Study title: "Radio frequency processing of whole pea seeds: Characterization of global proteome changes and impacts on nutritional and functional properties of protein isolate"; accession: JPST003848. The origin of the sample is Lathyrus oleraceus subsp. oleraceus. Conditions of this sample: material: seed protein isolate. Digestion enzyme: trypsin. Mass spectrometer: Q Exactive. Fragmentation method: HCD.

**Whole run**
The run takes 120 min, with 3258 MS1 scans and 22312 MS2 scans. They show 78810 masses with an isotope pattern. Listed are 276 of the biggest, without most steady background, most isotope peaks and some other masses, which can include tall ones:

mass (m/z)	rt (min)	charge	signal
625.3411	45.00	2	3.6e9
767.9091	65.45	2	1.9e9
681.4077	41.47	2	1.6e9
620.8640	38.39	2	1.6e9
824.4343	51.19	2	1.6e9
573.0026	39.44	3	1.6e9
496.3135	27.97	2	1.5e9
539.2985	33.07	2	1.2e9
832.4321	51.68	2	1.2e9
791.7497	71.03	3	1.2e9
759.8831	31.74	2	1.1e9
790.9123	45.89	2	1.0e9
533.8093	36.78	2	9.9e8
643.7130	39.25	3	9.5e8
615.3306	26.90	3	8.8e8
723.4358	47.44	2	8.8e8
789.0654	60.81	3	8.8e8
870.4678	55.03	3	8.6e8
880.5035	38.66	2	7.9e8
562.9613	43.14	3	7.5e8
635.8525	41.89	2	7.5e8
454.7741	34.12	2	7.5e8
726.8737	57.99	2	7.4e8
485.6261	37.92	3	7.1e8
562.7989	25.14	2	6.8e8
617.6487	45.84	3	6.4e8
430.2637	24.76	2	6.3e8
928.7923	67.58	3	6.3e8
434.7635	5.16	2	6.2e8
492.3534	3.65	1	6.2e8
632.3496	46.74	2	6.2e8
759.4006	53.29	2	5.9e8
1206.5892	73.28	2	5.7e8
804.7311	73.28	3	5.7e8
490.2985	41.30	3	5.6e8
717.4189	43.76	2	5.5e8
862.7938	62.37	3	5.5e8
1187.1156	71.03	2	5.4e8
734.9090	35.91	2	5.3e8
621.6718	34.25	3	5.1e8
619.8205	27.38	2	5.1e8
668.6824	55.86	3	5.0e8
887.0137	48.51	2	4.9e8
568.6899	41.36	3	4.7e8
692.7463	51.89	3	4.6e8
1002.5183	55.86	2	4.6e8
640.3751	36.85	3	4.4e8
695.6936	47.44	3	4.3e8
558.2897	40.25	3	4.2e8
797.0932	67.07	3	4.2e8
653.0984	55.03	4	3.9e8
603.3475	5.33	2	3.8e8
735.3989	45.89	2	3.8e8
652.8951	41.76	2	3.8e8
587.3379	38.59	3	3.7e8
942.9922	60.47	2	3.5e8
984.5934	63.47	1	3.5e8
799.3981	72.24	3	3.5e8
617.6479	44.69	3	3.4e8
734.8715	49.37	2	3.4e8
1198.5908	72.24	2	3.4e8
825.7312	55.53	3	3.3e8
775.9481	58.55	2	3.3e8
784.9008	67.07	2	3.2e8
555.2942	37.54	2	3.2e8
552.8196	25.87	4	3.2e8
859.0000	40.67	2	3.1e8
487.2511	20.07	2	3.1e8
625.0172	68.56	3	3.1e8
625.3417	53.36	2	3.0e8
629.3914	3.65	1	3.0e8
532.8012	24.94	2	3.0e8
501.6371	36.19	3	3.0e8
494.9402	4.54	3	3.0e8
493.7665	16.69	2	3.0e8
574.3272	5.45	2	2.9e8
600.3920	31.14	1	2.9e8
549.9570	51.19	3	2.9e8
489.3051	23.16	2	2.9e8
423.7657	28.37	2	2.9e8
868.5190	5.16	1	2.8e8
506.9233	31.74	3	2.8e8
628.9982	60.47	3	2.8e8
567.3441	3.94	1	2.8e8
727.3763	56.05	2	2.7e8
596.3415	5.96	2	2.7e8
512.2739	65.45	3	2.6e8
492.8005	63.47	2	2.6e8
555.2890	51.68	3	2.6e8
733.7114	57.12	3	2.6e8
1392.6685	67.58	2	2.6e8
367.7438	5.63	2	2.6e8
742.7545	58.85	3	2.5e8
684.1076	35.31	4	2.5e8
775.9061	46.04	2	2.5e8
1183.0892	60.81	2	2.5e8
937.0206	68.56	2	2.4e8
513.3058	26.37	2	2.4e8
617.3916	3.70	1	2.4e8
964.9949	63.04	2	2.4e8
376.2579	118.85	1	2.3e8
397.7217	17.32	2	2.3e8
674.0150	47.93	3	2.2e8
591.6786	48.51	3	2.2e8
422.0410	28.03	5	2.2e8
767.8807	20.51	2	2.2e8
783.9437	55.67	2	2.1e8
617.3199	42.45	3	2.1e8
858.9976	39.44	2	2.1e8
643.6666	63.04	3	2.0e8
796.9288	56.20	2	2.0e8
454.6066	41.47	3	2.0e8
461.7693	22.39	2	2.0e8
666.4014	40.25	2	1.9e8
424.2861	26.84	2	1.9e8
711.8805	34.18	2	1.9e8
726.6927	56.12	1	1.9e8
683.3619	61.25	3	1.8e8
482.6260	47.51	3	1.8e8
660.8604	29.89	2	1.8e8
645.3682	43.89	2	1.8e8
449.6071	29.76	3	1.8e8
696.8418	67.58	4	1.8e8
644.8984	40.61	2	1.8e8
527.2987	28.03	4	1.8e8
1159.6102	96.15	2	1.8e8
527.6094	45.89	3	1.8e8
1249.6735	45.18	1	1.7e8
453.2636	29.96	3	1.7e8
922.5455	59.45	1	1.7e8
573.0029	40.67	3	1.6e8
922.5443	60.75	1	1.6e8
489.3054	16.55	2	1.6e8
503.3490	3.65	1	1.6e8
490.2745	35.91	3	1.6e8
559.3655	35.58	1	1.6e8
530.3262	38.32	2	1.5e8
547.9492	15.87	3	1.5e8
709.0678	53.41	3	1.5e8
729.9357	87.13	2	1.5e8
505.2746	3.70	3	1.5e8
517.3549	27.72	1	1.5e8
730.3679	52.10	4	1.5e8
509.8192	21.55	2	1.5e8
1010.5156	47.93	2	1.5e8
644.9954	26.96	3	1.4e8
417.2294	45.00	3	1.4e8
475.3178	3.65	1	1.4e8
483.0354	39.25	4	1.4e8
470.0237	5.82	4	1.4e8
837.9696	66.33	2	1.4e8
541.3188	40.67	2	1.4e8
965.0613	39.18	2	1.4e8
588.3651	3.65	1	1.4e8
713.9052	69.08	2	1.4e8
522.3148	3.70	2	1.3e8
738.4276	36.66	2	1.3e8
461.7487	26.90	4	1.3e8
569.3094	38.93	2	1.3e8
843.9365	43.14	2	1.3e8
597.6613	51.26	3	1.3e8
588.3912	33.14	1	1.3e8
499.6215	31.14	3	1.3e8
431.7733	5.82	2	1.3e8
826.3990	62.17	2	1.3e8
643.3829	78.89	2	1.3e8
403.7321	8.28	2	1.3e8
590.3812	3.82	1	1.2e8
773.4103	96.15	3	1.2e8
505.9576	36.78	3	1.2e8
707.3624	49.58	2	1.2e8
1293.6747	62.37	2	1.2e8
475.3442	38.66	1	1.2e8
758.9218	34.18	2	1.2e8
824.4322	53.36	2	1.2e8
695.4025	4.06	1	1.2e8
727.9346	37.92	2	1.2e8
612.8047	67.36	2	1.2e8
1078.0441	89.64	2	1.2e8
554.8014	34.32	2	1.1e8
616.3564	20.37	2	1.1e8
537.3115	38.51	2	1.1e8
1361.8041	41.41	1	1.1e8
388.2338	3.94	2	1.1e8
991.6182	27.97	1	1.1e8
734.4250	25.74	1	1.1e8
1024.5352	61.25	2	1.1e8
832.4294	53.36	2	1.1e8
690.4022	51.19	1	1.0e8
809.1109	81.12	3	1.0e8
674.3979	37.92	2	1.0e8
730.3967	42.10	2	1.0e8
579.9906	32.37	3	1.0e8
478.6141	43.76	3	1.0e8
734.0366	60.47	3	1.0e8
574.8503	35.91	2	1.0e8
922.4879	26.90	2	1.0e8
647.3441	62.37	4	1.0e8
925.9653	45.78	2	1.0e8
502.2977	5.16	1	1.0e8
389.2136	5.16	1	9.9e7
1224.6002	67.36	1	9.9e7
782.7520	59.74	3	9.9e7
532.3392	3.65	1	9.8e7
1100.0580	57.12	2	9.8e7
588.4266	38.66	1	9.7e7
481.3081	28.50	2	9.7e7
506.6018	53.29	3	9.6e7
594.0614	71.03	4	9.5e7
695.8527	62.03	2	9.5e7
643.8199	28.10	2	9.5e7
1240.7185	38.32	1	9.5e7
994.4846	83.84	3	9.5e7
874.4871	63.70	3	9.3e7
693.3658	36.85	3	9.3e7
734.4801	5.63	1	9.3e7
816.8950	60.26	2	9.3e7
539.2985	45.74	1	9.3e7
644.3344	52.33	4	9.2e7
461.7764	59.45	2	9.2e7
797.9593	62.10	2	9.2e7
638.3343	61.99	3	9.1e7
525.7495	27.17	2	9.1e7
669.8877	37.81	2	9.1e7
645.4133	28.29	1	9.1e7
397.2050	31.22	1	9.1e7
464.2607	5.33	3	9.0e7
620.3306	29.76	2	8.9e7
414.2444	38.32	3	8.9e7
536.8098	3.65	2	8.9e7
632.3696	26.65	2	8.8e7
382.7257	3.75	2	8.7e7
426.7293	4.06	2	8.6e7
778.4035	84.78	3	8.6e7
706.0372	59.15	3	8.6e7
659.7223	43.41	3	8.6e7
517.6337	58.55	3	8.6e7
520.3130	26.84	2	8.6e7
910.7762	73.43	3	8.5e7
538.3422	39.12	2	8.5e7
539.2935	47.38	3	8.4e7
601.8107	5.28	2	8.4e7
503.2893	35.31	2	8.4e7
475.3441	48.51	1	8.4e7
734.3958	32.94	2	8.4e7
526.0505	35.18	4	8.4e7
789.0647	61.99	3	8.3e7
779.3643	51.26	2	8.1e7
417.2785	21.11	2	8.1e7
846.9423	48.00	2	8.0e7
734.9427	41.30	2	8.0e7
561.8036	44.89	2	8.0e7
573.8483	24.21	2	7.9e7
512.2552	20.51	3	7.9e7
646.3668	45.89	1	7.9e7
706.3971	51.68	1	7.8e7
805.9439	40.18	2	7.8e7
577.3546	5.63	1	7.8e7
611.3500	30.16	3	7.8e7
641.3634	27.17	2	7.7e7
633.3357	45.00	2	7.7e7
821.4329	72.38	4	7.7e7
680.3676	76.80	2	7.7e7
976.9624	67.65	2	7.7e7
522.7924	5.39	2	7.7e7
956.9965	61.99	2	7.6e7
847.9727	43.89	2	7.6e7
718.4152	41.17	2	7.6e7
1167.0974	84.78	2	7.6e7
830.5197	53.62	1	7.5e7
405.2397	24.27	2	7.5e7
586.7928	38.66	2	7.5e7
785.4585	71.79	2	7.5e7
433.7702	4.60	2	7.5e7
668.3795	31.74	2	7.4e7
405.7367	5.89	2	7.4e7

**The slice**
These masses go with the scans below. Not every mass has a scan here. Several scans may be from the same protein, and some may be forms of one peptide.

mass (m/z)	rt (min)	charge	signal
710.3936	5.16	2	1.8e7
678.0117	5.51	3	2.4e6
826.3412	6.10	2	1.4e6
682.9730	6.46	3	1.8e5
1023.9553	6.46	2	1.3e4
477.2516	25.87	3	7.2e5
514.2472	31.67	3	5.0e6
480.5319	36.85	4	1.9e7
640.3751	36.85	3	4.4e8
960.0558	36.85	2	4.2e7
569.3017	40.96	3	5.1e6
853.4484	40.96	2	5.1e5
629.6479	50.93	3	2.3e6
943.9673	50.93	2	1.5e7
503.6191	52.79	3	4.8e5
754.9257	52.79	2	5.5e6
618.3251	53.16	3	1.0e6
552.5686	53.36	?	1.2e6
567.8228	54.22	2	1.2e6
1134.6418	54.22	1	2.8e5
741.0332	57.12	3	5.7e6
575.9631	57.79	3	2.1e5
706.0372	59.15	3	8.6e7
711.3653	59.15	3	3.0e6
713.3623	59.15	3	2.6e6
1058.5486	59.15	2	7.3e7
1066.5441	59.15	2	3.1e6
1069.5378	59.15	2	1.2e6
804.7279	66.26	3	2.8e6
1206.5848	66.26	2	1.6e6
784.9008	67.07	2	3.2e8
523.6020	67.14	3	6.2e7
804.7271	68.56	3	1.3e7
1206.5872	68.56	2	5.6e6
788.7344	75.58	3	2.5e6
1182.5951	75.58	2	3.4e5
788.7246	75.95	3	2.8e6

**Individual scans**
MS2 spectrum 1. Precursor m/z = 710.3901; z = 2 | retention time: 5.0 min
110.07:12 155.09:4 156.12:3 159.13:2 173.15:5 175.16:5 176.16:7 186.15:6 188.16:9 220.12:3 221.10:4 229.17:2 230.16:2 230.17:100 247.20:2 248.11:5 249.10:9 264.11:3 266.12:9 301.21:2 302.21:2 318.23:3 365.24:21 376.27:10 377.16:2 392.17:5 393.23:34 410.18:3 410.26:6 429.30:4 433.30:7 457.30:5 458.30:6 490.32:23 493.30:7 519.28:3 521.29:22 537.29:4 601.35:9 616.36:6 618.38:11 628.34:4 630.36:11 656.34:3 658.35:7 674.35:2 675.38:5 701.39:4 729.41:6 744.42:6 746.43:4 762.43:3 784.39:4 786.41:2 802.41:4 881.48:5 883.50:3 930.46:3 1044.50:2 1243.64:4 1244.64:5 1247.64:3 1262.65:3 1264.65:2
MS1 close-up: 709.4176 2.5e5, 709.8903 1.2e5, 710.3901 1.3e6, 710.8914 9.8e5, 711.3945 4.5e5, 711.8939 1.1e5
Likeliest peptide: [+229.1629]-YQH[+15.9949]QQGGK[+229.1629], 0.70
From: Legumin A2 (LEGA2, P15838) (or a close relative), if the peptide is right
Fragment annotation:
imm(H)	110.07
cleaved tag	230.17
a1	365.24
y1	376.27
b1	393.23
internal QH[+15.9949]Q	410.18
y2	433.30
y3	490.32
a2	493.30
b2	521.29
y4-NH3	601.35
y4	618.38
b3-H2O	656.34
b3	674.35
precursor-H2O 2+	701.39
y5-NH3	729.41
y5	746.43
b4-H2O	784.39
b4	802.41
b5	930.46
b7	1044.50

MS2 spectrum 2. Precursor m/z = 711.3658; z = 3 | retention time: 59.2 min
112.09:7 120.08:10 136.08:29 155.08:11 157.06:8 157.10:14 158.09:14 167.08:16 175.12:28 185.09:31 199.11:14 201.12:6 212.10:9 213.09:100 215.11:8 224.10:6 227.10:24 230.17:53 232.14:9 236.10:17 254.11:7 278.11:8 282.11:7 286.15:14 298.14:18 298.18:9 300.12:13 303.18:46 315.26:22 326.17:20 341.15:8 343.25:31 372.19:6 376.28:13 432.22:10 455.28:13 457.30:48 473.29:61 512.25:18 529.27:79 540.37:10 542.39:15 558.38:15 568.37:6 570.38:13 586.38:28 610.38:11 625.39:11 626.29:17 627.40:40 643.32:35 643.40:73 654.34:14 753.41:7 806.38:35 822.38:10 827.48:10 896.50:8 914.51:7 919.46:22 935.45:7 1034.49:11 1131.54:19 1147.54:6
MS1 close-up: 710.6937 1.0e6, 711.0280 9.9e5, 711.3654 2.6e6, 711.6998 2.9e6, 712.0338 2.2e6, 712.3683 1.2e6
Likeliest peptide: [+229.1629]-LNIGP[+15.9949]SSSPDIYNPEAGR, 0.70
From: Legumin A2 (LEGA2, P15838) (or a close relative), if the peptide is right
Fragment annotation:
imm(R-NH3)	112.09
imm(Y)	136.08
internal SP-CO	157.10
y1-NH3	158.09
internal SP-H2O	167.08
y1	175.12
internal SP	185.09
internal PE-CO	199.11
internal NP	212.10
internal PD	213.09
y2-NH3	215.11
internal PE	227.10
cleaved tag	230.17
y2	232.14
internal YN	278.11
internal SPD-H2O	282.11
y3-NH3	286.15
internal PEA	298.14
internal SPD	300.12
y3	303.18
a1	315.26
internal PDI	326.17
internal NPE	341.15
b1	343.25
y4	432.22
b2	457.30
y5-NH3	512.25
y5	529.27
a3	542.39
b3	570.38
b4-NH3	610.38
y6-NH3	626.29
b4	627.40
y6	643.32
y7	806.38
b6	827.48
b7-H2O	896.50
b7	914.51
y8	919.46
y9	1034.49
y10	1131.54

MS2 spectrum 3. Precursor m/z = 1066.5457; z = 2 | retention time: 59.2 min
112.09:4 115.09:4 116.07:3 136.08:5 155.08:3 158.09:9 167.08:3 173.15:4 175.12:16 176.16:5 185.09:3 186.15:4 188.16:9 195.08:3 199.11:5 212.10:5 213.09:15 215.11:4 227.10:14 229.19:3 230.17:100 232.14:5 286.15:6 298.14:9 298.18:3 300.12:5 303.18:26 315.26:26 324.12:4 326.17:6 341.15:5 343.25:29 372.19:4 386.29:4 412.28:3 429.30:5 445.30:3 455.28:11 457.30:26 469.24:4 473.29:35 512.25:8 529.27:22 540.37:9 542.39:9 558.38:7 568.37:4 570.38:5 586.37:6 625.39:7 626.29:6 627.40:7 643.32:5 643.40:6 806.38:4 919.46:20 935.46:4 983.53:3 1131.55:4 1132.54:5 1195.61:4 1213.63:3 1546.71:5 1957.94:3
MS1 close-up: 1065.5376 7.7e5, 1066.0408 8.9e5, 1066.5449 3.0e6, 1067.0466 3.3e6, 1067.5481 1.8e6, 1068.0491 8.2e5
Likeliest peptide: unknown

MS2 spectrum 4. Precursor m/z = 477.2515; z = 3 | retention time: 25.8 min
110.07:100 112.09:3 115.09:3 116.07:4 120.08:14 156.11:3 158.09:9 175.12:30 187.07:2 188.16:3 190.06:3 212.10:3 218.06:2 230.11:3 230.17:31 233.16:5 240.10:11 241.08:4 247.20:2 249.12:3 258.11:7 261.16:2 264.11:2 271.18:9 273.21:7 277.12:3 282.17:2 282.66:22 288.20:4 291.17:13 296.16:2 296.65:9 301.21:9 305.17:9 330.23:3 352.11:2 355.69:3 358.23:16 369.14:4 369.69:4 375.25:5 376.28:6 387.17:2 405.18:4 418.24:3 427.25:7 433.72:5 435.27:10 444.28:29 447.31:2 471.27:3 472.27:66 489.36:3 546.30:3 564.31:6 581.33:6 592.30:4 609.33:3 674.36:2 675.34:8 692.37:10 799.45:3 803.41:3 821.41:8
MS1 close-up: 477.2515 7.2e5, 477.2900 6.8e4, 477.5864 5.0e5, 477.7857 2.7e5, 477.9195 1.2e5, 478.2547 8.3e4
Likeliest peptide: [+229.1629]-AGNHEQEFLR, 0.99
From: Legumin A2 (LEGA2, P15838)
Fragment annotation:
imm(H)	110.07
imm(R-NH3)	112.09
imm(F)	120.08
y1-NH3	158.09
y1	175.12
internal EQ-CO	230.11
cleaved tag	230.17
internal FL-CO	233.16
internal EQ-H2O	240.10
internal EF-CO	249.12
internal EQ	258.11
internal FL	261.16
y2-NH3	271.18
a1	273.21
internal EF	277.12
y4 2+	282.66
y2	288.20
b4-H2O 2+	296.16
b4-NH3 2+	296.65
b1	301.21
b4 2+	305.17
a2	330.23
b2	358.23
b5 2+	369.69
internal QEF-H2O	387.17
internal QEF	405.18
y3-NH3	418.24
b6 2+	433.72
y3	435.27
a3	444.28
b3	472.27
y4-H2O	546.30
y4	564.31
a4	581.33
b4-NH3	592.30
b4	609.33
y5-H2O	674.36
y5-NH3	675.34
y5	692.37
y6-H2O	803.41
y6	821.41

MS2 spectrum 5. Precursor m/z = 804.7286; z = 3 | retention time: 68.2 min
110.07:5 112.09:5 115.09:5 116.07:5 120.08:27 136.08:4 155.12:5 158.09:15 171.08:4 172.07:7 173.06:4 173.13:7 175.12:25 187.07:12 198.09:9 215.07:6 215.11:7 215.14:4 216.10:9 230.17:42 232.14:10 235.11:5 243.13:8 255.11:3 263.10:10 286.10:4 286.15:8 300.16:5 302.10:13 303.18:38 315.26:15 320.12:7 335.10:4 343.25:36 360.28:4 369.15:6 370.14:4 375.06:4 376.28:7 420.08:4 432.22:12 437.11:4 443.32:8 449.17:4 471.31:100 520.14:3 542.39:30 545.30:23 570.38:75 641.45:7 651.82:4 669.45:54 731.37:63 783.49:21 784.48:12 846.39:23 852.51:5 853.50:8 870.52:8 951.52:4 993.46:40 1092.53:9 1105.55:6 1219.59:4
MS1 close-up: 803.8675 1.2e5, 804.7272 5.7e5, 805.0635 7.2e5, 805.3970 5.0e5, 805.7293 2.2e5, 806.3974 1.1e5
Likeliest peptide: [+229.1629]-LQVVNC[+47.9847]NGNTVFDGELEAGR, 0.85
From: Legumin A2 (LEGA2, P15838) (or a close relative)
Fragment annotation:
imm(R-NH3)	112.09
imm(F)	120.08
y1-NH3	158.09
internal NG	172.07
internal DG	173.06
y1	175.12
internal GE	187.07
internal NT-H2O	198.09
y2-NH3	215.11
internal EL-CO	215.14
internal NT	216.10
cleaved tag	230.17
y2	232.14
internal FD-CO	235.11
internal EL	243.13
internal FD	263.10
y3-NH3	286.15
internal GEL	300.16
internal DGE	302.10
y3	303.18
a1	315.26
internal FDG	320.12
b1	343.25
y4	432.22
internal NC[+47.9847]NG	437.11
a2	443.32
internal FDGE	449.17
b2	471.31
a3	542.39
y5	545.30
b3	570.38
a4	641.45
b4	669.45
y7	731.37
b5	783.49
y8	846.39
y9	993.46
y10	1092.53
b8	1105.55
b9	1219.59

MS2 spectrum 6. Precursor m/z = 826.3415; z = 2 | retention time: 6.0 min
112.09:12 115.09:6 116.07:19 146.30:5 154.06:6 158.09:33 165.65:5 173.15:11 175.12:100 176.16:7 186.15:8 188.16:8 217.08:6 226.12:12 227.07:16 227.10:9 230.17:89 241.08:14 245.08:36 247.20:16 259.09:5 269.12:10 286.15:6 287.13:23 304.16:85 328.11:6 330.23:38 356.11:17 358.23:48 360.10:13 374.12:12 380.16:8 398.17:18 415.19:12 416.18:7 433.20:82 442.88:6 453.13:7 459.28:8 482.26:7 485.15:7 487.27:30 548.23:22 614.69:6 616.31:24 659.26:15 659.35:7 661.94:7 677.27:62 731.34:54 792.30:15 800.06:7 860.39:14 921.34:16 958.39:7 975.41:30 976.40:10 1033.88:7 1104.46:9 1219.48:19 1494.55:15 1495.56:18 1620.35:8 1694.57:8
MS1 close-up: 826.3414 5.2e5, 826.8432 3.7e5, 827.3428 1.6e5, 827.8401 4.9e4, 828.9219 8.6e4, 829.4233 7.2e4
Likeliest peptide: [+229.1629]-QEEDEDEDEER, 0.99
From: Legumin A2 (LEGA2, P15838)
Fragment annotation:
imm(R-NH3)	112.09
y1-NH3	158.09
y1	175.12
internal ED-CO	217.08
internal ED-H2O	227.07
cleaved tag	230.17
internal EE-H2O	241.08
internal ED	245.08
internal EE	259.09
y2-H2O	286.15
y2-NH3	287.13
y2	304.16
a1	330.23
internal EED-H2O	356.11
b1	358.23
internal DED	360.10
internal EED	374.12
y3-H2O	415.19
y3-NH3	416.18
y3	433.20
a2	459.28
b2	487.27
y4	548.23
b3	616.31
y5-H2O	659.26
y5	677.27
b4	731.34
y6	792.30
b5	860.39
y7	921.34
b6-NH3	958.39
b6	975.41
b7	1104.46
b8	1219.48

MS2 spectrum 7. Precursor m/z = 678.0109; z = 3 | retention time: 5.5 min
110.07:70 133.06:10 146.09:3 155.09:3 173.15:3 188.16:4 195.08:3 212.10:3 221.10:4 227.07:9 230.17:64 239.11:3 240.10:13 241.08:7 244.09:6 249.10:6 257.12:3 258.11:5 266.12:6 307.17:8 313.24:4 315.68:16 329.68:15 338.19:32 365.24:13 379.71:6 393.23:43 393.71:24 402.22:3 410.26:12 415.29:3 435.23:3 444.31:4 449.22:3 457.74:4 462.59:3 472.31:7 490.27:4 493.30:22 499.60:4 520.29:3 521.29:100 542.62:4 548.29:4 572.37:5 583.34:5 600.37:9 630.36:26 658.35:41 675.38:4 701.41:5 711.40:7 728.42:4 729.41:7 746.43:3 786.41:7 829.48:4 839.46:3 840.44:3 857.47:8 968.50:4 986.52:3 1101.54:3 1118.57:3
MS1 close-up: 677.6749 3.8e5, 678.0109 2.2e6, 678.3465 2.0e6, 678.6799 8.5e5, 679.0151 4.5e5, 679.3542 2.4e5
Likeliest peptide: [+229.1629]-YQHQQGGK[+229.1629]QEQEN, 0.95
From: Legumin A2 (LEGA2, P15838) (or a close relative)
Fragment annotation:
imm(H)	110.07
y1	133.06
cleaved tag	230.17
internal QE-H2O	240.10
y2-H2O	244.09
internal QQ	257.12
internal QE	258.11
internal QH	266.12
b3 2+	329.68
a1	365.24
b1	393.23
b4 2+	393.71
internal GK[+229.1629]	415.29
b5-NH3 2+	449.22
b5 2+	457.74
internal GGK[+229.1629]	472.31
a2	493.30
b2	521.29
internal QGGK[+229.1629]	600.37
a3	630.36
b3	658.35
b4	786.41
y6-H2O	986.52
y8-NH3	1101.54
y8	1118.57

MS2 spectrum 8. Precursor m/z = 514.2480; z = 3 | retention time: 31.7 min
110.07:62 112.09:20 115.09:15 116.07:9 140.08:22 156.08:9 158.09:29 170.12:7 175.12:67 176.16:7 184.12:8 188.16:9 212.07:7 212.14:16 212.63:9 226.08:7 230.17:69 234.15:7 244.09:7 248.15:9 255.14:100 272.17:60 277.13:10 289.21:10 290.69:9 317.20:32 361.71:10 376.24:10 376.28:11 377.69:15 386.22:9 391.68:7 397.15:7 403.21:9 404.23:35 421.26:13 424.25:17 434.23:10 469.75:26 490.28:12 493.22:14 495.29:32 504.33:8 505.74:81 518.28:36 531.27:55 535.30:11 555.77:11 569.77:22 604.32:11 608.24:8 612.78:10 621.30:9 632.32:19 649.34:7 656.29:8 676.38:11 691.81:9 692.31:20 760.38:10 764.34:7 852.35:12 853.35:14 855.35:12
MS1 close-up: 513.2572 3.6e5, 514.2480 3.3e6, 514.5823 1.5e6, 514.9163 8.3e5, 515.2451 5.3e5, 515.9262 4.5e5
Likeliest peptide: [+229.1629]-SSNNQLDQMPR plus a sodium ion in place of a proton (+21.982 Da), site not determined, 0.90
From: Legumin A2 (LEGA2, P15838) (or a close relative)
Fragment annotation:
imm(R-NH3)	112.09
y1-NH3	158.09
y1	175.12
cleaved tag	230.17
y2-NH3	255.14
y2	272.17
a1	289.21
b1	317.20
a2	376.24
b2-H2O	386.22
y3	403.21
b2	404.23
a3	490.28
b3	518.28
y4	531.27
a4	604.32
y10 2+	612.78
b4	632.32
b5	760.38
y6-NH3	764.34

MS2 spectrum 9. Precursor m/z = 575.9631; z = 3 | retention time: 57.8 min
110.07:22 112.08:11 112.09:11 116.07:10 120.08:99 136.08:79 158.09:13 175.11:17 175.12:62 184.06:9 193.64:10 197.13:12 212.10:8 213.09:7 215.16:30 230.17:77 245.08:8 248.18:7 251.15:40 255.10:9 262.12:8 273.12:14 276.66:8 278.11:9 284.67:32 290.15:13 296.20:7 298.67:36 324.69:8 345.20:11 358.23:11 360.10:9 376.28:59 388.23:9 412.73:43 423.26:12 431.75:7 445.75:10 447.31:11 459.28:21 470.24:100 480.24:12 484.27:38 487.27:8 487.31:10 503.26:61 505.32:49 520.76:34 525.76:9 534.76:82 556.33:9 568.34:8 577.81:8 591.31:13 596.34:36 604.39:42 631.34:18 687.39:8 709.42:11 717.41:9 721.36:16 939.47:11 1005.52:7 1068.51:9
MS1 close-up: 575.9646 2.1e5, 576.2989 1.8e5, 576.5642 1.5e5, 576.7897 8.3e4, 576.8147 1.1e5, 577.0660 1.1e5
Likeliest peptide: [+229.1629]-RDFLEDAFNVN[+0.9840]R, 0.98
From: Legumin A2 (LEGA2, P15838)
Fragment annotation:
imm(R-NH3)	112.09
imm(F)	120.08
y1-NH3	158.09
y1	175.12
b1 2+	193.64
cleaved tag	230.17
b2 2+	251.15
y2-NH3	273.12
y2	290.15
b3 2+	324.69
b5 2+	445.75
b2-NH3	484.27
y4	503.26
b3-NH3	631.34
y6	721.36
b6	1005.52

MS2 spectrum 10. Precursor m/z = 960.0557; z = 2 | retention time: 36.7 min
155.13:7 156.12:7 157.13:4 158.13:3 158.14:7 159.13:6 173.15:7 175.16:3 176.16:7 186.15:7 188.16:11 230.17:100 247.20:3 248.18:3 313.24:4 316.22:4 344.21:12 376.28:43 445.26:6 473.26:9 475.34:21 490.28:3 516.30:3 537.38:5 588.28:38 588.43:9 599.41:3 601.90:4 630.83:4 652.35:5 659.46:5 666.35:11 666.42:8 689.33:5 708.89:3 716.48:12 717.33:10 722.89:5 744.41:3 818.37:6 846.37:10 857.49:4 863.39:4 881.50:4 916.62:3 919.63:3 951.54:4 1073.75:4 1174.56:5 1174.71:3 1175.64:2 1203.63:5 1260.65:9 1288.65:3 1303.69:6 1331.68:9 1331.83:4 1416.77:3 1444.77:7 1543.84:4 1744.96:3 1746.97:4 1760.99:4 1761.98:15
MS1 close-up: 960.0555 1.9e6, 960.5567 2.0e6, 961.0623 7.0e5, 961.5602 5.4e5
Likeliest peptide: [+229.1629]-NEDEEK[+229.1629]GAIVK[+229.1629], 0.99
From: Legumin A2 (LEGA2, P15838) (or a close relative)
Fragment annotation:
cleaved tag	230.17
a1	316.22
b1	344.21
y1	376.28
a2	445.26
b2	473.26
y2	475.34
y6 2+	537.38
b3	588.28
y3	588.43
internal K[+229.1629]GAI	599.41
y7 2+	601.90
b7 2+	630.83
y4	659.46
b8 2+	666.35
y8 2+	666.42
a4	689.33
y5	716.48
b4	717.33
b9 2+	722.89
a5	818.37
b5	846.37
precursor-NH3 2+	951.54
y6	1073.75
a6	1175.64
b6	1203.63
b7	1260.65
a8	1303.69
b8	1331.68
y8	1331.83
a9	1416.77
b9	1444.77
b10	1543.84

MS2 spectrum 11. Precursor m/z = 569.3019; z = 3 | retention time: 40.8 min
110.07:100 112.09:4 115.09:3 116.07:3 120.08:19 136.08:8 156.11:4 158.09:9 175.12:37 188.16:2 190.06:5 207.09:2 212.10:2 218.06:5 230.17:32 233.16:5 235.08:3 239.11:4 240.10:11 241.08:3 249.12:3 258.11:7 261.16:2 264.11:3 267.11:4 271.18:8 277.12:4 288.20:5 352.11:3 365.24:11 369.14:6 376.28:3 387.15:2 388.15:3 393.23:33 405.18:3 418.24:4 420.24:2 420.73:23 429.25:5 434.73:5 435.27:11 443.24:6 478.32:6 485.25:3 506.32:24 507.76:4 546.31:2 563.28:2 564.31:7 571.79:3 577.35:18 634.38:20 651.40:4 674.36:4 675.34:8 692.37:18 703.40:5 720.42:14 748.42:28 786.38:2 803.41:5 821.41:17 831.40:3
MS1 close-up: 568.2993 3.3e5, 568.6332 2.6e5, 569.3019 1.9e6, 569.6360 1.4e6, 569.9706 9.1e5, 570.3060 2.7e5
Compared with scan 4, this peptide measures about 276.15 Da heavier. Recurring here: that scan's y1, y2, y3, y4, y5 and y6. Shifted by that mass, divided by the ion's charge: scan 4's b1 to 577.35 (b3 here), b2 to 634.38 (b4 here), b3 to 748.42 (b5 here), b4 2+ to 443.24 (b6 2+ here), b5 2+ to 507.76 (b7 2+ here).
Likeliest peptide: [+229.1629]-YLAGNHEQEFLR, 0.99
From: Legumin A2 (LEGA2, P15838)
Fragment annotation:
imm(H)	110.07
imm(R-NH3)	112.09
imm(F)	120.08
imm(Y)	136.08
y1-NH3	158.09
y1	175.12
cleaved tag	230.17
internal FL-CO	233.16
internal HE-CO	239.11
internal EQ-H2O	240.10
internal EF-CO	249.12
internal EQ	258.11
internal FL	261.16
internal HE	267.11
y2-NH3	271.18
internal EF	277.12
y2	288.20
a1	365.24
internal EQE-H2O	369.14
internal EQE	387.15
b1	393.23
internal QEF	405.18
y3-NH3	418.24
b6-NH3 2+	434.73
y3	435.27
b6 2+	443.24
a2	478.32
b2	506.32
b7 2+	507.76
y4-H2O	546.31
b8-NH3 2+	563.28
y4	564.31
b8 2+	571.79
b3	577.35
b4	634.38
y5-H2O	674.36
y5-NH3	675.34
y5	692.37
a5	720.42
b5	748.42
y6-H2O	803.41
y6	821.41

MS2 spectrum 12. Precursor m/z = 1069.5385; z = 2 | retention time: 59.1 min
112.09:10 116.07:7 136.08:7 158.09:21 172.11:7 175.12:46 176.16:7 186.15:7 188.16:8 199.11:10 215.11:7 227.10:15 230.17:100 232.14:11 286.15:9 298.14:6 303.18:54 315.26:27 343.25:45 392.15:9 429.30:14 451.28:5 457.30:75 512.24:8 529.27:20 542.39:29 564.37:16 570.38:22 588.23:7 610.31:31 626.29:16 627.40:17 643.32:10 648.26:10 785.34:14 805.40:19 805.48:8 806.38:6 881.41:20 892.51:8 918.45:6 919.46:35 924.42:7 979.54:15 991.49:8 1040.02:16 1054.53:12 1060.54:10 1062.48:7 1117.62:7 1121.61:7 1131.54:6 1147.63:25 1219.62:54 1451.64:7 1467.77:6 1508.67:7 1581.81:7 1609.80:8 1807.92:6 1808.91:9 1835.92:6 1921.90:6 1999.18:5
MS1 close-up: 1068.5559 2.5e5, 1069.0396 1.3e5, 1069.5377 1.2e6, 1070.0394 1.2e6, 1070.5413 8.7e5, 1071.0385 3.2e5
Likeliest peptide: [+229.1629]-LNIGPSSSPDIYNPEAGR, carrying a sodium ion in place of a proton (+21.982 Da) at an undetermined site, 0.90
From: Legumin A2 (LEGA2, P15838) (or a close relative)
Fragment annotation:
imm(R-NH3)	112.09
imm(Y)	136.08
y1-NH3	158.09
y1	175.12
internal PE-CO	199.11
y2-NH3	215.11
internal PE	227.10
cleaved tag	230.17
y2	232.14
y3-NH3	286.15
internal PEA	298.14
y3	303.18
a1	315.26
b1	343.25
a2	429.30
b2	457.30
y5-NH3	512.24
y5	529.27
a3	542.39
b3	570.38
y6-NH3	626.29
b4	627.40
y6	643.32
y7	806.38
y8	919.46
precursor-H2O 2+	1060.54
b10	1219.62
a13	1581.81
b13	1609.80

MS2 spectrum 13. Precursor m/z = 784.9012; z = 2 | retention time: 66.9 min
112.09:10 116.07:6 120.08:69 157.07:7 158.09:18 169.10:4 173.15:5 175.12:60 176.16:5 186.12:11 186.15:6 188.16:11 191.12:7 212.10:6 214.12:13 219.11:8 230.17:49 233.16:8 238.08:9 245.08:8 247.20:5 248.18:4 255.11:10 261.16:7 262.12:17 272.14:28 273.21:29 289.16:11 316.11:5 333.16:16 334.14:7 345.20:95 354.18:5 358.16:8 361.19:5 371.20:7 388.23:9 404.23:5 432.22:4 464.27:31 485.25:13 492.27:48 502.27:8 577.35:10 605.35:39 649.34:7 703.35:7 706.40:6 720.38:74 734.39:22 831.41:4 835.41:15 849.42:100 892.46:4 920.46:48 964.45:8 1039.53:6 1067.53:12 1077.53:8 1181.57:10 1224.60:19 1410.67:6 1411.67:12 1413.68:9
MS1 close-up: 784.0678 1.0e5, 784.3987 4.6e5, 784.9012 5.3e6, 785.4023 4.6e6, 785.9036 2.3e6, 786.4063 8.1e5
Likeliest peptide: [+229.1629]-DFLEDAFNVNR, 0.99
From: Legumin A2 (LEGA2, P15838)
Fragment annotation:
imm(R-NH3)	112.09
imm(F)	120.08
y1-NH3	158.09
y1	175.12
internal NV-CO	186.12
internal AF-CO	191.12
internal NV	214.12
internal AF	219.11
cleaved tag	230.17
internal FL-CO	233.16
internal ED	245.08
internal FL	261.16
internal FN	262.12
y2-NH3	272.14
y2	289.16
internal EDA	316.11
internal AFN	333.16
internal DAF	334.14
b1	345.20
internal LED	358.16
internal FNV	361.19
y3-NH3	371.20
y3	388.23
internal AFNV	432.22
a2	464.27
y4-NH3	485.25
b2	492.27
y4	502.27
a3	577.35
b3	605.35
y5	649.34
y6-NH3	703.35
a4	706.40
y6	720.38
b4	734.39
b5-H2O	831.41
y7	835.41
b5	849.42
a6	892.46
b6	920.46
y8	964.45
a7	1039.53
b7	1067.53
y9	1077.53
b8	1181.57
y10	1224.60

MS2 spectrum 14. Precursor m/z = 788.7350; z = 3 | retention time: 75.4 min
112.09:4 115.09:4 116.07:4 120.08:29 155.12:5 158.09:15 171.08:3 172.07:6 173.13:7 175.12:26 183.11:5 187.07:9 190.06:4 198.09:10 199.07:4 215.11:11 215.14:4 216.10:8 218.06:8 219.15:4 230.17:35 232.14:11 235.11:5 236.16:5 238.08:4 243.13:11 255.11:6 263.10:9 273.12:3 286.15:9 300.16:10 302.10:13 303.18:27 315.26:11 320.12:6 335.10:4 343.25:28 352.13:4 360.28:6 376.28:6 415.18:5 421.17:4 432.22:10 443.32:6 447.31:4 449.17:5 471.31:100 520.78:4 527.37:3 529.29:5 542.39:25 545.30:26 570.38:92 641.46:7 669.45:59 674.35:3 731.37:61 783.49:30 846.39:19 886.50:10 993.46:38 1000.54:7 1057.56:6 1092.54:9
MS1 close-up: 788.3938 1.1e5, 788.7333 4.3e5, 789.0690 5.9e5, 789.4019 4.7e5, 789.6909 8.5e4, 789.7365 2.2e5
Against scan 5, the neutral mass is about 47.98 Da lighter. The peaks in common include scan 5's y2, y3, y4, y5, y7, y8, y9 and y10. Moved by the same mass: scan 5's b8 to 1057.56.
Likeliest peptide: [+229.1629]-LQVVNCNGNTVFDGELEAGR, 0.99
From: Legumin A2 (LEGA2, P15838) (or a close relative)
Fragment annotation:
imm(R-NH3)	112.09
imm(F)	120.08
y1-NH3	158.09
internal NG	172.07
y1	175.12
internal GE	187.07
internal NC-CO	190.06
internal NT-H2O	198.09
y2-NH3	215.11
internal EL-CO	215.14
internal NT	216.10
internal NC	218.06
cleaved tag	230.17
y2	232.14
internal FD-CO	235.11
internal EL	243.13
internal GNT-H2O	255.11
internal FD	263.10
internal GNT	273.12
y3-NH3	286.15
internal GEL	300.16
internal DGE	302.10
y3	303.18
a1	315.26
internal FDG	320.12
b1	343.25
internal DGEL	415.18
y4	432.22
a2	443.32
internal FDGE	449.17
b2	471.31
a3	542.39
y5	545.30
b3	570.38
a4	641.46
b4	669.45
y6	674.35
y7	731.37
b5	783.49
y8	846.39
b6	886.50
y9	993.46
b7	1000.54
b8	1057.56
y10	1092.54

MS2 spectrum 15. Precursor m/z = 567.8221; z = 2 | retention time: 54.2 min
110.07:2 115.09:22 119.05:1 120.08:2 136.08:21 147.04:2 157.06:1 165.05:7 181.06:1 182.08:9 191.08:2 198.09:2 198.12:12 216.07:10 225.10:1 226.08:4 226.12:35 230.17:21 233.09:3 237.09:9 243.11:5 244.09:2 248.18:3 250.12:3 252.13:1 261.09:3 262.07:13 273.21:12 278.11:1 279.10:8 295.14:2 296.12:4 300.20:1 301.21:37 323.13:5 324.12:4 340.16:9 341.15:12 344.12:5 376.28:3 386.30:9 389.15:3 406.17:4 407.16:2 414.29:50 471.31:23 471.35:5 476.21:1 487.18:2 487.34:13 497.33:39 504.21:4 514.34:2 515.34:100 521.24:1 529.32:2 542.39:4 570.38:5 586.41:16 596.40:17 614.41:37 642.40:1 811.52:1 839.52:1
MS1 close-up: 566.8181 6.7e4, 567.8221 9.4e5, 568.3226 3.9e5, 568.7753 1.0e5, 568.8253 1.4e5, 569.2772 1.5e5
Likeliest peptide: [+229.1629]-ALTVPQNY, 0.99
From: Legumin A2 (LEGA2, P15838) (or a close relative)
Fragment annotation:
imm(Y)	136.08
y1	182.08
internal PQ-CO	198.12
internal PQ	226.12
cleaved tag	230.17
internal QN	243.11
a1	273.21
y2-H2O	278.11
y2-NH3	279.10
y2	296.12
b1	301.21
internal PQN	340.16
a2	386.30
y3-H2O	406.17
y3-NH3	407.16
b2	414.29
a3	487.34
b3-H2O	497.33
y4-NH3	504.21
b3	515.34
y4	521.24
a4	586.41
b4-H2O	596.40
b4	614.41
a6	811.52
b6	839.52

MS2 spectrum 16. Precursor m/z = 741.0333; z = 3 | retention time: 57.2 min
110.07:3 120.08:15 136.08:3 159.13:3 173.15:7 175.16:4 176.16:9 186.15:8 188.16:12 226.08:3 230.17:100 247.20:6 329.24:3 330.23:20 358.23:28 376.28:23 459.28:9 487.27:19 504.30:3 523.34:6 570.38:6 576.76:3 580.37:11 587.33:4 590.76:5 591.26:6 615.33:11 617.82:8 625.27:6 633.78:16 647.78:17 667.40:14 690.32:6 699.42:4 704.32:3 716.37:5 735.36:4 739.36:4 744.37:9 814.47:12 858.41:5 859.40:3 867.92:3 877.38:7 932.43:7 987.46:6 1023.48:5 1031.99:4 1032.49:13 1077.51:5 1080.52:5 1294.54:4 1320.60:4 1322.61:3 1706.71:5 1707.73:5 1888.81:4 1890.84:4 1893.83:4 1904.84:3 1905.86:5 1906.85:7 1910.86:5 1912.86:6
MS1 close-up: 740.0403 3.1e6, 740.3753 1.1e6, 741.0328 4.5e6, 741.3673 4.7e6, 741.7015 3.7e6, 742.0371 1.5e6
Likeliest peptide: no confident match

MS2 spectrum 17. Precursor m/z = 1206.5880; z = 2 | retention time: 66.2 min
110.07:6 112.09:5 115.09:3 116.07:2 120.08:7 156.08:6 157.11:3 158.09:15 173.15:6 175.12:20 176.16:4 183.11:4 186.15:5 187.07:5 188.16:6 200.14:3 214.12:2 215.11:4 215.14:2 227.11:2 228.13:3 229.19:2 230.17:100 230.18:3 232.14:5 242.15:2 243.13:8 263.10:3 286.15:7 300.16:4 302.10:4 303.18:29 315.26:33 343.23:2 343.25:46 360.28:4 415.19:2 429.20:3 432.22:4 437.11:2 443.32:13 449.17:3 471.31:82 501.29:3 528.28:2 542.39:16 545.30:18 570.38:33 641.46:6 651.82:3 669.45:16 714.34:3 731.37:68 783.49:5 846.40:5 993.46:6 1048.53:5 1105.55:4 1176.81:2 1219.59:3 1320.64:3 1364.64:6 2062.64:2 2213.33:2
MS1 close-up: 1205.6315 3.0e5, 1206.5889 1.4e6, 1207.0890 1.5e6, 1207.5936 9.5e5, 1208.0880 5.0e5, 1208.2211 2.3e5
Same neutral mass as scan 5, at another charge, but 2 min earlier. The peaks in common include that scan's y1, y2, y3, y4, y5, y7, y8 and y9.
Likeliest peptide: [+229.1629]-LQVVNC[+47.9847]NGNTVFDGELEAGR, 0.90
From: Legumin A2 (LEGA2, P15838) (or a close relative)
Fragment annotation:
imm(R-NH3)	112.09
imm(F)	120.08
y1-H2O	157.11
y1-NH3	158.09
y1	175.12
internal GE	187.07
internal QV-CO	200.14
internal VN	214.12
y2-NH3	215.11
internal EL-CO	215.14
internal QV	228.13
cleaved tag	230.17
y2	232.14
internal EL	243.13
internal FD	263.10
y3-NH3	286.15
internal GEL	300.16
internal DGE	302.10
y3	303.18
a1	315.26
b1	343.25
internal DGEL	415.19
internal GELE	429.20
y4	432.22
internal NC[+47.9847]NG	437.11
a2	443.32
internal FDGE	449.17
b2	471.31
y5-NH3	528.28
a3	542.39
y5	545.30
b3	570.38
a4	641.46
b4	669.45
y7-NH3	714.34
y7	731.37
b5	783.49
y8	846.40
y9	993.46
b7	1048.53
b8	1105.55
b9	1219.59
b10	1320.64
y13	1364.64

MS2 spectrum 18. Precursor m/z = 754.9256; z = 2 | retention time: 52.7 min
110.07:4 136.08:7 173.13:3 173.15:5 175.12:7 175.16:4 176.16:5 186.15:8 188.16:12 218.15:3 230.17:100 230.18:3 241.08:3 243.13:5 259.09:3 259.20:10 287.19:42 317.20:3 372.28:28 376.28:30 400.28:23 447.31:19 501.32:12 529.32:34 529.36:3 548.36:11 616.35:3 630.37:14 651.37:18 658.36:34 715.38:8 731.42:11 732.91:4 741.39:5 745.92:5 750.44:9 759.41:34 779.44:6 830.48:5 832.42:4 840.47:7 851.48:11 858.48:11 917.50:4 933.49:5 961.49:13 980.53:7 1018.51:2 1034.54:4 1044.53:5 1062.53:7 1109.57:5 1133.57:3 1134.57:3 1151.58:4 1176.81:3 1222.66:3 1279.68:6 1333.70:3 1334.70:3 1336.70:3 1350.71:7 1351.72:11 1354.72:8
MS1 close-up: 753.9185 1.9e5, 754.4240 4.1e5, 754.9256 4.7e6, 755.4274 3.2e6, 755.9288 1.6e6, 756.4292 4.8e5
Likeliest peptide: [+229.1629]-GLEETVCTAK[+229.1629], 0.99
From: Legumin A2 (LEGA2, P15838) (or a close relative)
Fragment annotation:
cleaved tag	230.17
internal EE-H2O	241.08
internal LE	243.13
internal EE	259.09
a1	259.20
b1	287.19
a2	372.28
y1	376.28
b2	400.28
y2	447.31
a3	501.32
b3	529.32
y3	548.36
a4	630.37
y4	651.37
b4	658.36
b5-H2O	741.39
precursor-H2O 2+	745.92
y5	750.44
b5	759.41
a6	830.48
b6-H2O	840.47
y6	851.48
b6	858.48
a7	933.49
b7	961.49
y7	980.53
a8	1034.54
b8-H2O	1044.53
b8	1062.53
y8	1109.57
b9	1133.57
b9 M+1	1134.57
y9	1222.66

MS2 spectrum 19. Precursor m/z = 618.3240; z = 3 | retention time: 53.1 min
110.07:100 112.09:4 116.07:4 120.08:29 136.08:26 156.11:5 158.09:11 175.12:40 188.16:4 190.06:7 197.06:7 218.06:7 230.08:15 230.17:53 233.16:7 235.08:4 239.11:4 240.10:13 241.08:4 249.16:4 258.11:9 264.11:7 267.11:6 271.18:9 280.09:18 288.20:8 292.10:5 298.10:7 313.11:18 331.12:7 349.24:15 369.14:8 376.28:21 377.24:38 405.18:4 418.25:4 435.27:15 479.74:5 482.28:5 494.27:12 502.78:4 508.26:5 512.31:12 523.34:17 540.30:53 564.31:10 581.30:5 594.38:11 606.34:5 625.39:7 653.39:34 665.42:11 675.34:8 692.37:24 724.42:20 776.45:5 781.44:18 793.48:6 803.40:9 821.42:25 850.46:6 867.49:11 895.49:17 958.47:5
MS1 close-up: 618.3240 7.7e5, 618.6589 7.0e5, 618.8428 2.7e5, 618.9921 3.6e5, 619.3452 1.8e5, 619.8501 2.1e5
Against scan 11, the neutral mass is about 147.07 Da heavier. Recurring here: scan 11's y1, y2, y3, y4, y5 and y6. Moved by the same mass: scan 11's b1 to 540.30 (b2 here), b2 to 653.39 (b3 here), b3 to 724.42 (b4 here), b4 to 781.44 (b5 here), b5 to 895.49 (b6 here).
Likeliest peptide: [+229.1629]-FYLAGNHEQEFLR, 0.99
From: Legumin A2 (LEGA2, P15838)
Fragment annotation:
imm(H)	110.07
imm(R-NH3)	112.09
imm(F)	120.08
imm(Y)	136.08
y1-NH3	158.09
y1	175.12
cleaved tag	230.17
internal HE-CO	239.11
internal EQ-H2O	240.10
internal EQ	258.11
internal HE	267.11
y2-NH3	271.18
y2	288.20
a1	349.24
b1	377.24
internal QEF	405.18
y3-NH3	418.25
y3	435.27
y7 2+	479.74
b7-NH3 2+	508.26
a2	512.31
b2	540.30
y4	564.31
b8 2+	581.30
a3	625.39
b3	653.39
y5-NH3	675.34
y5	692.37
b4	724.42
b5	781.44
y6-H2O	803.40
y6	821.42
a6	867.49
b6	895.49
y7	958.47

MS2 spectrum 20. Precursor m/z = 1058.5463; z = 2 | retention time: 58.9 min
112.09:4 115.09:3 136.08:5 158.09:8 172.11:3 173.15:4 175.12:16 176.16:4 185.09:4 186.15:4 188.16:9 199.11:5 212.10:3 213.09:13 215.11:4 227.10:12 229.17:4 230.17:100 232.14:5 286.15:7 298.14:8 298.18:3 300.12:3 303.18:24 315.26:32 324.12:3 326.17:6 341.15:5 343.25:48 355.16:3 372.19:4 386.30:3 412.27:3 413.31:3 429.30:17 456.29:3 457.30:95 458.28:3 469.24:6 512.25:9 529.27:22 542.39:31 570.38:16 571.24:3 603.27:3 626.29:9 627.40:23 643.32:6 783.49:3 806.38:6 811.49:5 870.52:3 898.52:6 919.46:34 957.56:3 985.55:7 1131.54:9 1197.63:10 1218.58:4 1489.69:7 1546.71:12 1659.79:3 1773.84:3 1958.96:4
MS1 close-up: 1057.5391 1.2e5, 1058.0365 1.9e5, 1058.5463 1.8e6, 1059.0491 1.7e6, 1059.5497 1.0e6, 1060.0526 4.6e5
Compared with scan 12, the neutral mass is about 21.98 Da lighter. Recurring here: that scan's b4, y1, y2, y3, y5, y6, y7 and y8. Moved by the same mass: scan 12's b10 to 1197.63.
Likeliest peptide: [+229.1629]-LNIGPSSSPDIYNPEAGR, 0.99
From: Legumin A2 (LEGA2, P15838) (or a close relative)
Fragment annotation:
imm(R-NH3)	112.09
imm(Y)	136.08
y1-NH3	158.09
y1	175.12
internal PS	185.09
internal PE-CO	199.11
internal NP	212.10
internal PD	213.09
y2-NH3	215.11
internal PE	227.10
cleaved tag	230.17
y2	232.14
y3-NH3	286.15
internal PEA	298.14
internal SPD	300.12
y3	303.18
a1	315.26
internal PDI	326.17
internal NPE	341.15
b1	343.25
internal PEAG	355.16
a2	429.30
b2	457.30
y5-NH3	512.25
y5	529.27
a3	542.39
b3	570.38
internal PSSSPD	571.24
internal PDIYN	603.27
y6-NH3	626.29
b4	627.40
y6	643.32
a6	783.49
y7	806.38
b6	811.49
a7	870.52
b7	898.52
y8	919.46
a8	957.56
b8	985.55
y10	1131.54
b10	1197.63
y11	1218.58
y14	1489.69
y15	1546.71
y16	1659.79
y17	1773.84

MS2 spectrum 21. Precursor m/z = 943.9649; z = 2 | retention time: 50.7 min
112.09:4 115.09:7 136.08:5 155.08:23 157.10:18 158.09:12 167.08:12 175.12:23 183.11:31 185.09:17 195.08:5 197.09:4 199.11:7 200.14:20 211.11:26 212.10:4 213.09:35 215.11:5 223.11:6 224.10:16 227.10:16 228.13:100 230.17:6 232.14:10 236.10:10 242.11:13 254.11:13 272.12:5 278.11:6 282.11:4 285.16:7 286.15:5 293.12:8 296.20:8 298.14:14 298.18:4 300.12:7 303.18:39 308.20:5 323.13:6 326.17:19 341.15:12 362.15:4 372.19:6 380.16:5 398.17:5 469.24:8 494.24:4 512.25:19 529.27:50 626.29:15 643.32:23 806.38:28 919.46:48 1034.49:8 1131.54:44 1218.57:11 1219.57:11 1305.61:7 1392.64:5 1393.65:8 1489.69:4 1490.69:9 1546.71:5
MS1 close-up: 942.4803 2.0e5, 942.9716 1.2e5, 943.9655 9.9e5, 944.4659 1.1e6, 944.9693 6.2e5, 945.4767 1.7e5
Against scan 20, the neutral mass is about 229.16 Da lighter. The peaks in common include that scan's y5, y6, y7, y8, y10, y11, y14 and y15. Moved by the same mass: that scan's b2 to 228.13.
Likeliest peptide: LNIGPSSSPDIYNPEAGR, 0.99
From: Legumin A2 (LEGA2, P15838) (or a close relative)
Fragment annotation:
imm(R-NH3)	112.09
imm(Y)	136.08
internal GP	155.08
internal PS-CO	157.10
y1-NH3	158.09
internal PS-H2O	167.08
y1	175.12
internal PS	185.09
internal PE-CO	199.11
a2	200.14
b2-NH3	211.11
internal NP	212.10
internal PD	213.09
y2-NH3	215.11
internal GPS-H2O	224.10
internal PE	227.10
b2	228.13
y2	232.14
internal GPS	242.11
internal PSS-H2O	254.11
internal PSS	272.12
internal YN	278.11
internal SPD-H2O	282.11
internal NIG	285.16
y3-NH3	286.15
internal PEA	298.14
internal SPD	300.12
y3	303.18
internal NPE-H2O	323.13
internal PDI	326.17
internal NPE	341.15
y5-NH3	512.25
y5	529.27
y6-NH3	626.29
y6	643.32
y7	806.38
y8	919.46
y9	1034.49
y10	1131.54
y11	1218.57
y11 M+1	1219.57
y12	1305.61
y13	1392.64
y13 M+1	1393.65
y14	1489.69
y15	1546.71

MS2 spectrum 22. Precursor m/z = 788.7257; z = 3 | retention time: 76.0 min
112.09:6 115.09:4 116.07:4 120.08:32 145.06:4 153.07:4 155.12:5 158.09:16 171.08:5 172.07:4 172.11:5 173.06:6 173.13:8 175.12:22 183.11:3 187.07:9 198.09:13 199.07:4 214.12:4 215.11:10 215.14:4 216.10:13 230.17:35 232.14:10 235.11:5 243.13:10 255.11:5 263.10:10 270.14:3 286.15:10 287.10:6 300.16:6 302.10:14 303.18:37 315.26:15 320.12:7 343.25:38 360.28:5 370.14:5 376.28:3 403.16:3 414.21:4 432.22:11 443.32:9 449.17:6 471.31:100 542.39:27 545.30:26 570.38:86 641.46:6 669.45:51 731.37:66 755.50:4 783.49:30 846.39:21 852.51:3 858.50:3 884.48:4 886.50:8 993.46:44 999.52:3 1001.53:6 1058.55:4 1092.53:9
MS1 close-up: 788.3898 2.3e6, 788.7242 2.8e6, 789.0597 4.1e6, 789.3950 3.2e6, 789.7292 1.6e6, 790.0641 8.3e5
Same precursor as scan 14. Recurring here: scan 14's y2, y3, y4, y5, y7, y8, y9 and y10.
Likeliest peptide: [+229.1629]-LQVVNCNGNTVFDGELEAGR, 0.90
From: Legumin A2 (LEGA2, P15838) (or a close relative)
Fragment annotation:
imm(R-NH3)	112.09
imm(F)	120.08
internal DG-CO	145.06
y1-NH3	158.09
internal NG	172.07
internal DG	173.06
y1	175.12
internal GE	187.07
internal NT-H2O	198.09
internal VN	214.12
y2-NH3	215.11
internal EL-CO	215.14
internal NT	216.10
cleaved tag	230.17
y2	232.14
internal FD-CO	235.11
internal EL	243.13
internal FD	263.10
y3-NH3	286.15
internal GEL	300.16
internal DGE	302.10
y3	303.18
a1	315.26
internal FDG	320.12
b1	343.25
y4-H2O	414.21
y4	432.22
a2	443.32
internal FDGE	449.17
b2	471.31
a3	542.39
y5	545.30
b3	570.38
a4	641.46
b4	669.45
y7	731.37
a5	755.50
b5	783.49
y8	846.39
a6	858.50
b6	886.50
y9	993.46
y10	1092.53

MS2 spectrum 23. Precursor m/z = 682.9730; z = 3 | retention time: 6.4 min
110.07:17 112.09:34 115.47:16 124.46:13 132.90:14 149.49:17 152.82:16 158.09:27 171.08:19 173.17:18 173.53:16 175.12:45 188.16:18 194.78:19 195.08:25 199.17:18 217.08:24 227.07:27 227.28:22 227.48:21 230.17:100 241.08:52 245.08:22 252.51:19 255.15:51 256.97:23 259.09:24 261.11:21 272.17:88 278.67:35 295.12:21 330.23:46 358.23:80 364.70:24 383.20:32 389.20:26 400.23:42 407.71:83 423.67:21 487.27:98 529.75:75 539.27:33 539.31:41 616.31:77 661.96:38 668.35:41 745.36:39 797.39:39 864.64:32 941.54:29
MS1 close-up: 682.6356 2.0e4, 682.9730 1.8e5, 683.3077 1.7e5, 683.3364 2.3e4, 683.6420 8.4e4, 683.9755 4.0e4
Likeliest peptide: [+229.1629]-QEEEEDEDEERQPR, 0.99
From: Legumin A2 (LEGA2, P15838) (or a close relative)
Fragment annotation:
imm(R-NH3)	112.09
y1-NH3	158.09
y1	175.12
internal ED-CO	217.08
internal ED-H2O	227.07
cleaved tag	230.17
internal EE-H2O	241.08
internal ED	245.08
y2-NH3	255.15
internal EE	259.09
y2	272.17
y4 2+	278.67
a1	330.23
b1	358.23
y3-NH3	383.20
y3	400.23
y6 2+	407.71
b2	487.27
y8 2+	529.75
y4-NH3	539.31
b3	616.31
y5-NH3	668.35
b4	745.36
y6-NH3	797.39

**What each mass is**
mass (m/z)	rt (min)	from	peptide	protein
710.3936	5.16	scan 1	[+229.1629]-YQH[+15.9949]QQGGK[+229.1629] (uncertain)	LEGA2 (or a close relative), if the peptide is right
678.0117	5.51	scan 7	[+229.1629]-YQHQQGGK[+229.1629]QEQEN	LEGA2 (or a close relative)
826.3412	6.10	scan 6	[+229.1629]-QEEDEDEDEER	LEGA2
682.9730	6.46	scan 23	[+229.1629]-QEEEEDEDEERQPR	LEGA2 (or a close relative)
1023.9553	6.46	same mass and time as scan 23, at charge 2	[+229.1629]-QEEEEDEDEERQPR	LEGA2 (or a close relative)
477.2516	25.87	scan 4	[+229.1629]-AGNHEQEFLR	LEGA2
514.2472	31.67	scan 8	[+229.1629]-SSNNQLDQMPR with a sodium ion in place of a proton (+21.982 Da); the site is not settled	LEGA2 (or a close relative)
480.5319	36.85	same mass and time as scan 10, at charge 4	[+229.1629]-NEDEEK[+229.1629]GAIVK[+229.1629]	LEGA2 (or a close relative)
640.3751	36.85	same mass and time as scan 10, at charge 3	[+229.1629]-NEDEEK[+229.1629]GAIVK[+229.1629]	LEGA2 (or a close relative)
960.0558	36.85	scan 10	[+229.1629]-NEDEEK[+229.1629]GAIVK[+229.1629]	LEGA2 (or a close relative)
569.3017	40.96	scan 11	[+229.1629]-YLAGNHEQEFLR	LEGA2
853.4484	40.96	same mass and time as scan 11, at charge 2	[+229.1629]-YLAGNHEQEFLR	LEGA2
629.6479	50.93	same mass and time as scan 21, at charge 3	LNIGPSSSPDIYNPEAGR	LEGA2 (or a close relative)
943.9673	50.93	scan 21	LNIGPSSSPDIYNPEAGR	LEGA2 (or a close relative)
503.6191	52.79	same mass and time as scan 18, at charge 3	[+229.1629]-GLEETVCTAK[+229.1629]	LEGA2 (or a close relative)
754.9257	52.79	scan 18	[+229.1629]-GLEETVCTAK[+229.1629]	LEGA2 (or a close relative)
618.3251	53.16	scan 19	[+229.1629]-FYLAGNHEQEFLR	LEGA2
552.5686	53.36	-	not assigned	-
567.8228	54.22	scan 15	[+229.1629]-ALTVPQNY	LEGA2 (or a close relative)
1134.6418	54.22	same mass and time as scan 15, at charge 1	[+229.1629]-ALTVPQNY	LEGA2 (or a close relative)
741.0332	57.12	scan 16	not assigned	-
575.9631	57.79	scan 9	[+229.1629]-RDFLEDAFNVN[+0.9840]R	LEGA2
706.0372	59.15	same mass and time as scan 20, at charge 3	[+229.1629]-LNIGPSSSPDIYNPEAGR	LEGA2 (or a close relative)
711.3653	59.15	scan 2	[+229.1629]-LNIGP[+15.9949]SSSPDIYNPEAGR (uncertain)	LEGA2 (or a close relative), if the peptide is right
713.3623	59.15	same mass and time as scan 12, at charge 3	[+229.1629]-LNIGPSSSPDIYNPEAGR with a sodium ion in place of a proton (+21.982 Da) (unlocalised)	LEGA2 (or a close relative)
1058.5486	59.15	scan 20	[+229.1629]-LNIGPSSSPDIYNPEAGR	LEGA2 (or a close relative)
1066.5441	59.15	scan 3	not assigned	-
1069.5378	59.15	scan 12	[+229.1629]-LNIGPSSSPDIYNPEAGR plus a sodium ion in place of a proton (+21.982 Da), site not determined	LEGA2 (or a close relative)
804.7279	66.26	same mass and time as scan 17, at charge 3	[+229.1629]-LQVVNC[+47.9847]NGNTVFDGELEAGR	LEGA2 (or a close relative)
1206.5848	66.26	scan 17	[+229.1629]-LQVVNC[+47.9847]NGNTVFDGELEAGR	LEGA2 (or a close relative)
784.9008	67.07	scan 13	[+229.1629]-DFLEDAFNVNR	LEGA2
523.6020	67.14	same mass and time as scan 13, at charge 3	[+229.1629]-DFLEDAFNVNR	LEGA2
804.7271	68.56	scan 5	[+229.1629]-LQVVNC[+47.9847]NGNTVFDGELEAGR	LEGA2 (or a close relative)
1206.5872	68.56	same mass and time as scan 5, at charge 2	[+229.1629]-LQVVNC[+47.9847]NGNTVFDGELEAGR	LEGA2 (or a close relative)
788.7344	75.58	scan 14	[+229.1629]-LQVVNCNGNTVFDGELEAGR	LEGA2 (or a close relative)
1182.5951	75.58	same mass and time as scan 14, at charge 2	[+229.1629]-LQVVNCNGNTVFDGELEAGR	LEGA2 (or a close relative)
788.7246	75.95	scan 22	[+229.1629]-LQVVNCNGNTVFDGELEAGR	LEGA2 (or a close relative)

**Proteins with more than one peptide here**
- Scans 4, 5, 6, 7, 8, 9, 10, 11, 12, 13, 14, 15, 17, 18, 19, 20, 21, 22 and 23: 14 peptides of Legumin A2 (LEGA2, P15838). These scans cover residues 170-180, 182-207, 218-229, 239-249, 272-282, 292-305, 336-345, 348-365 and 416-443 of its 520 residues. 8 of the peptides could also come from a close relative. Scans 1 and 2 may belong here too.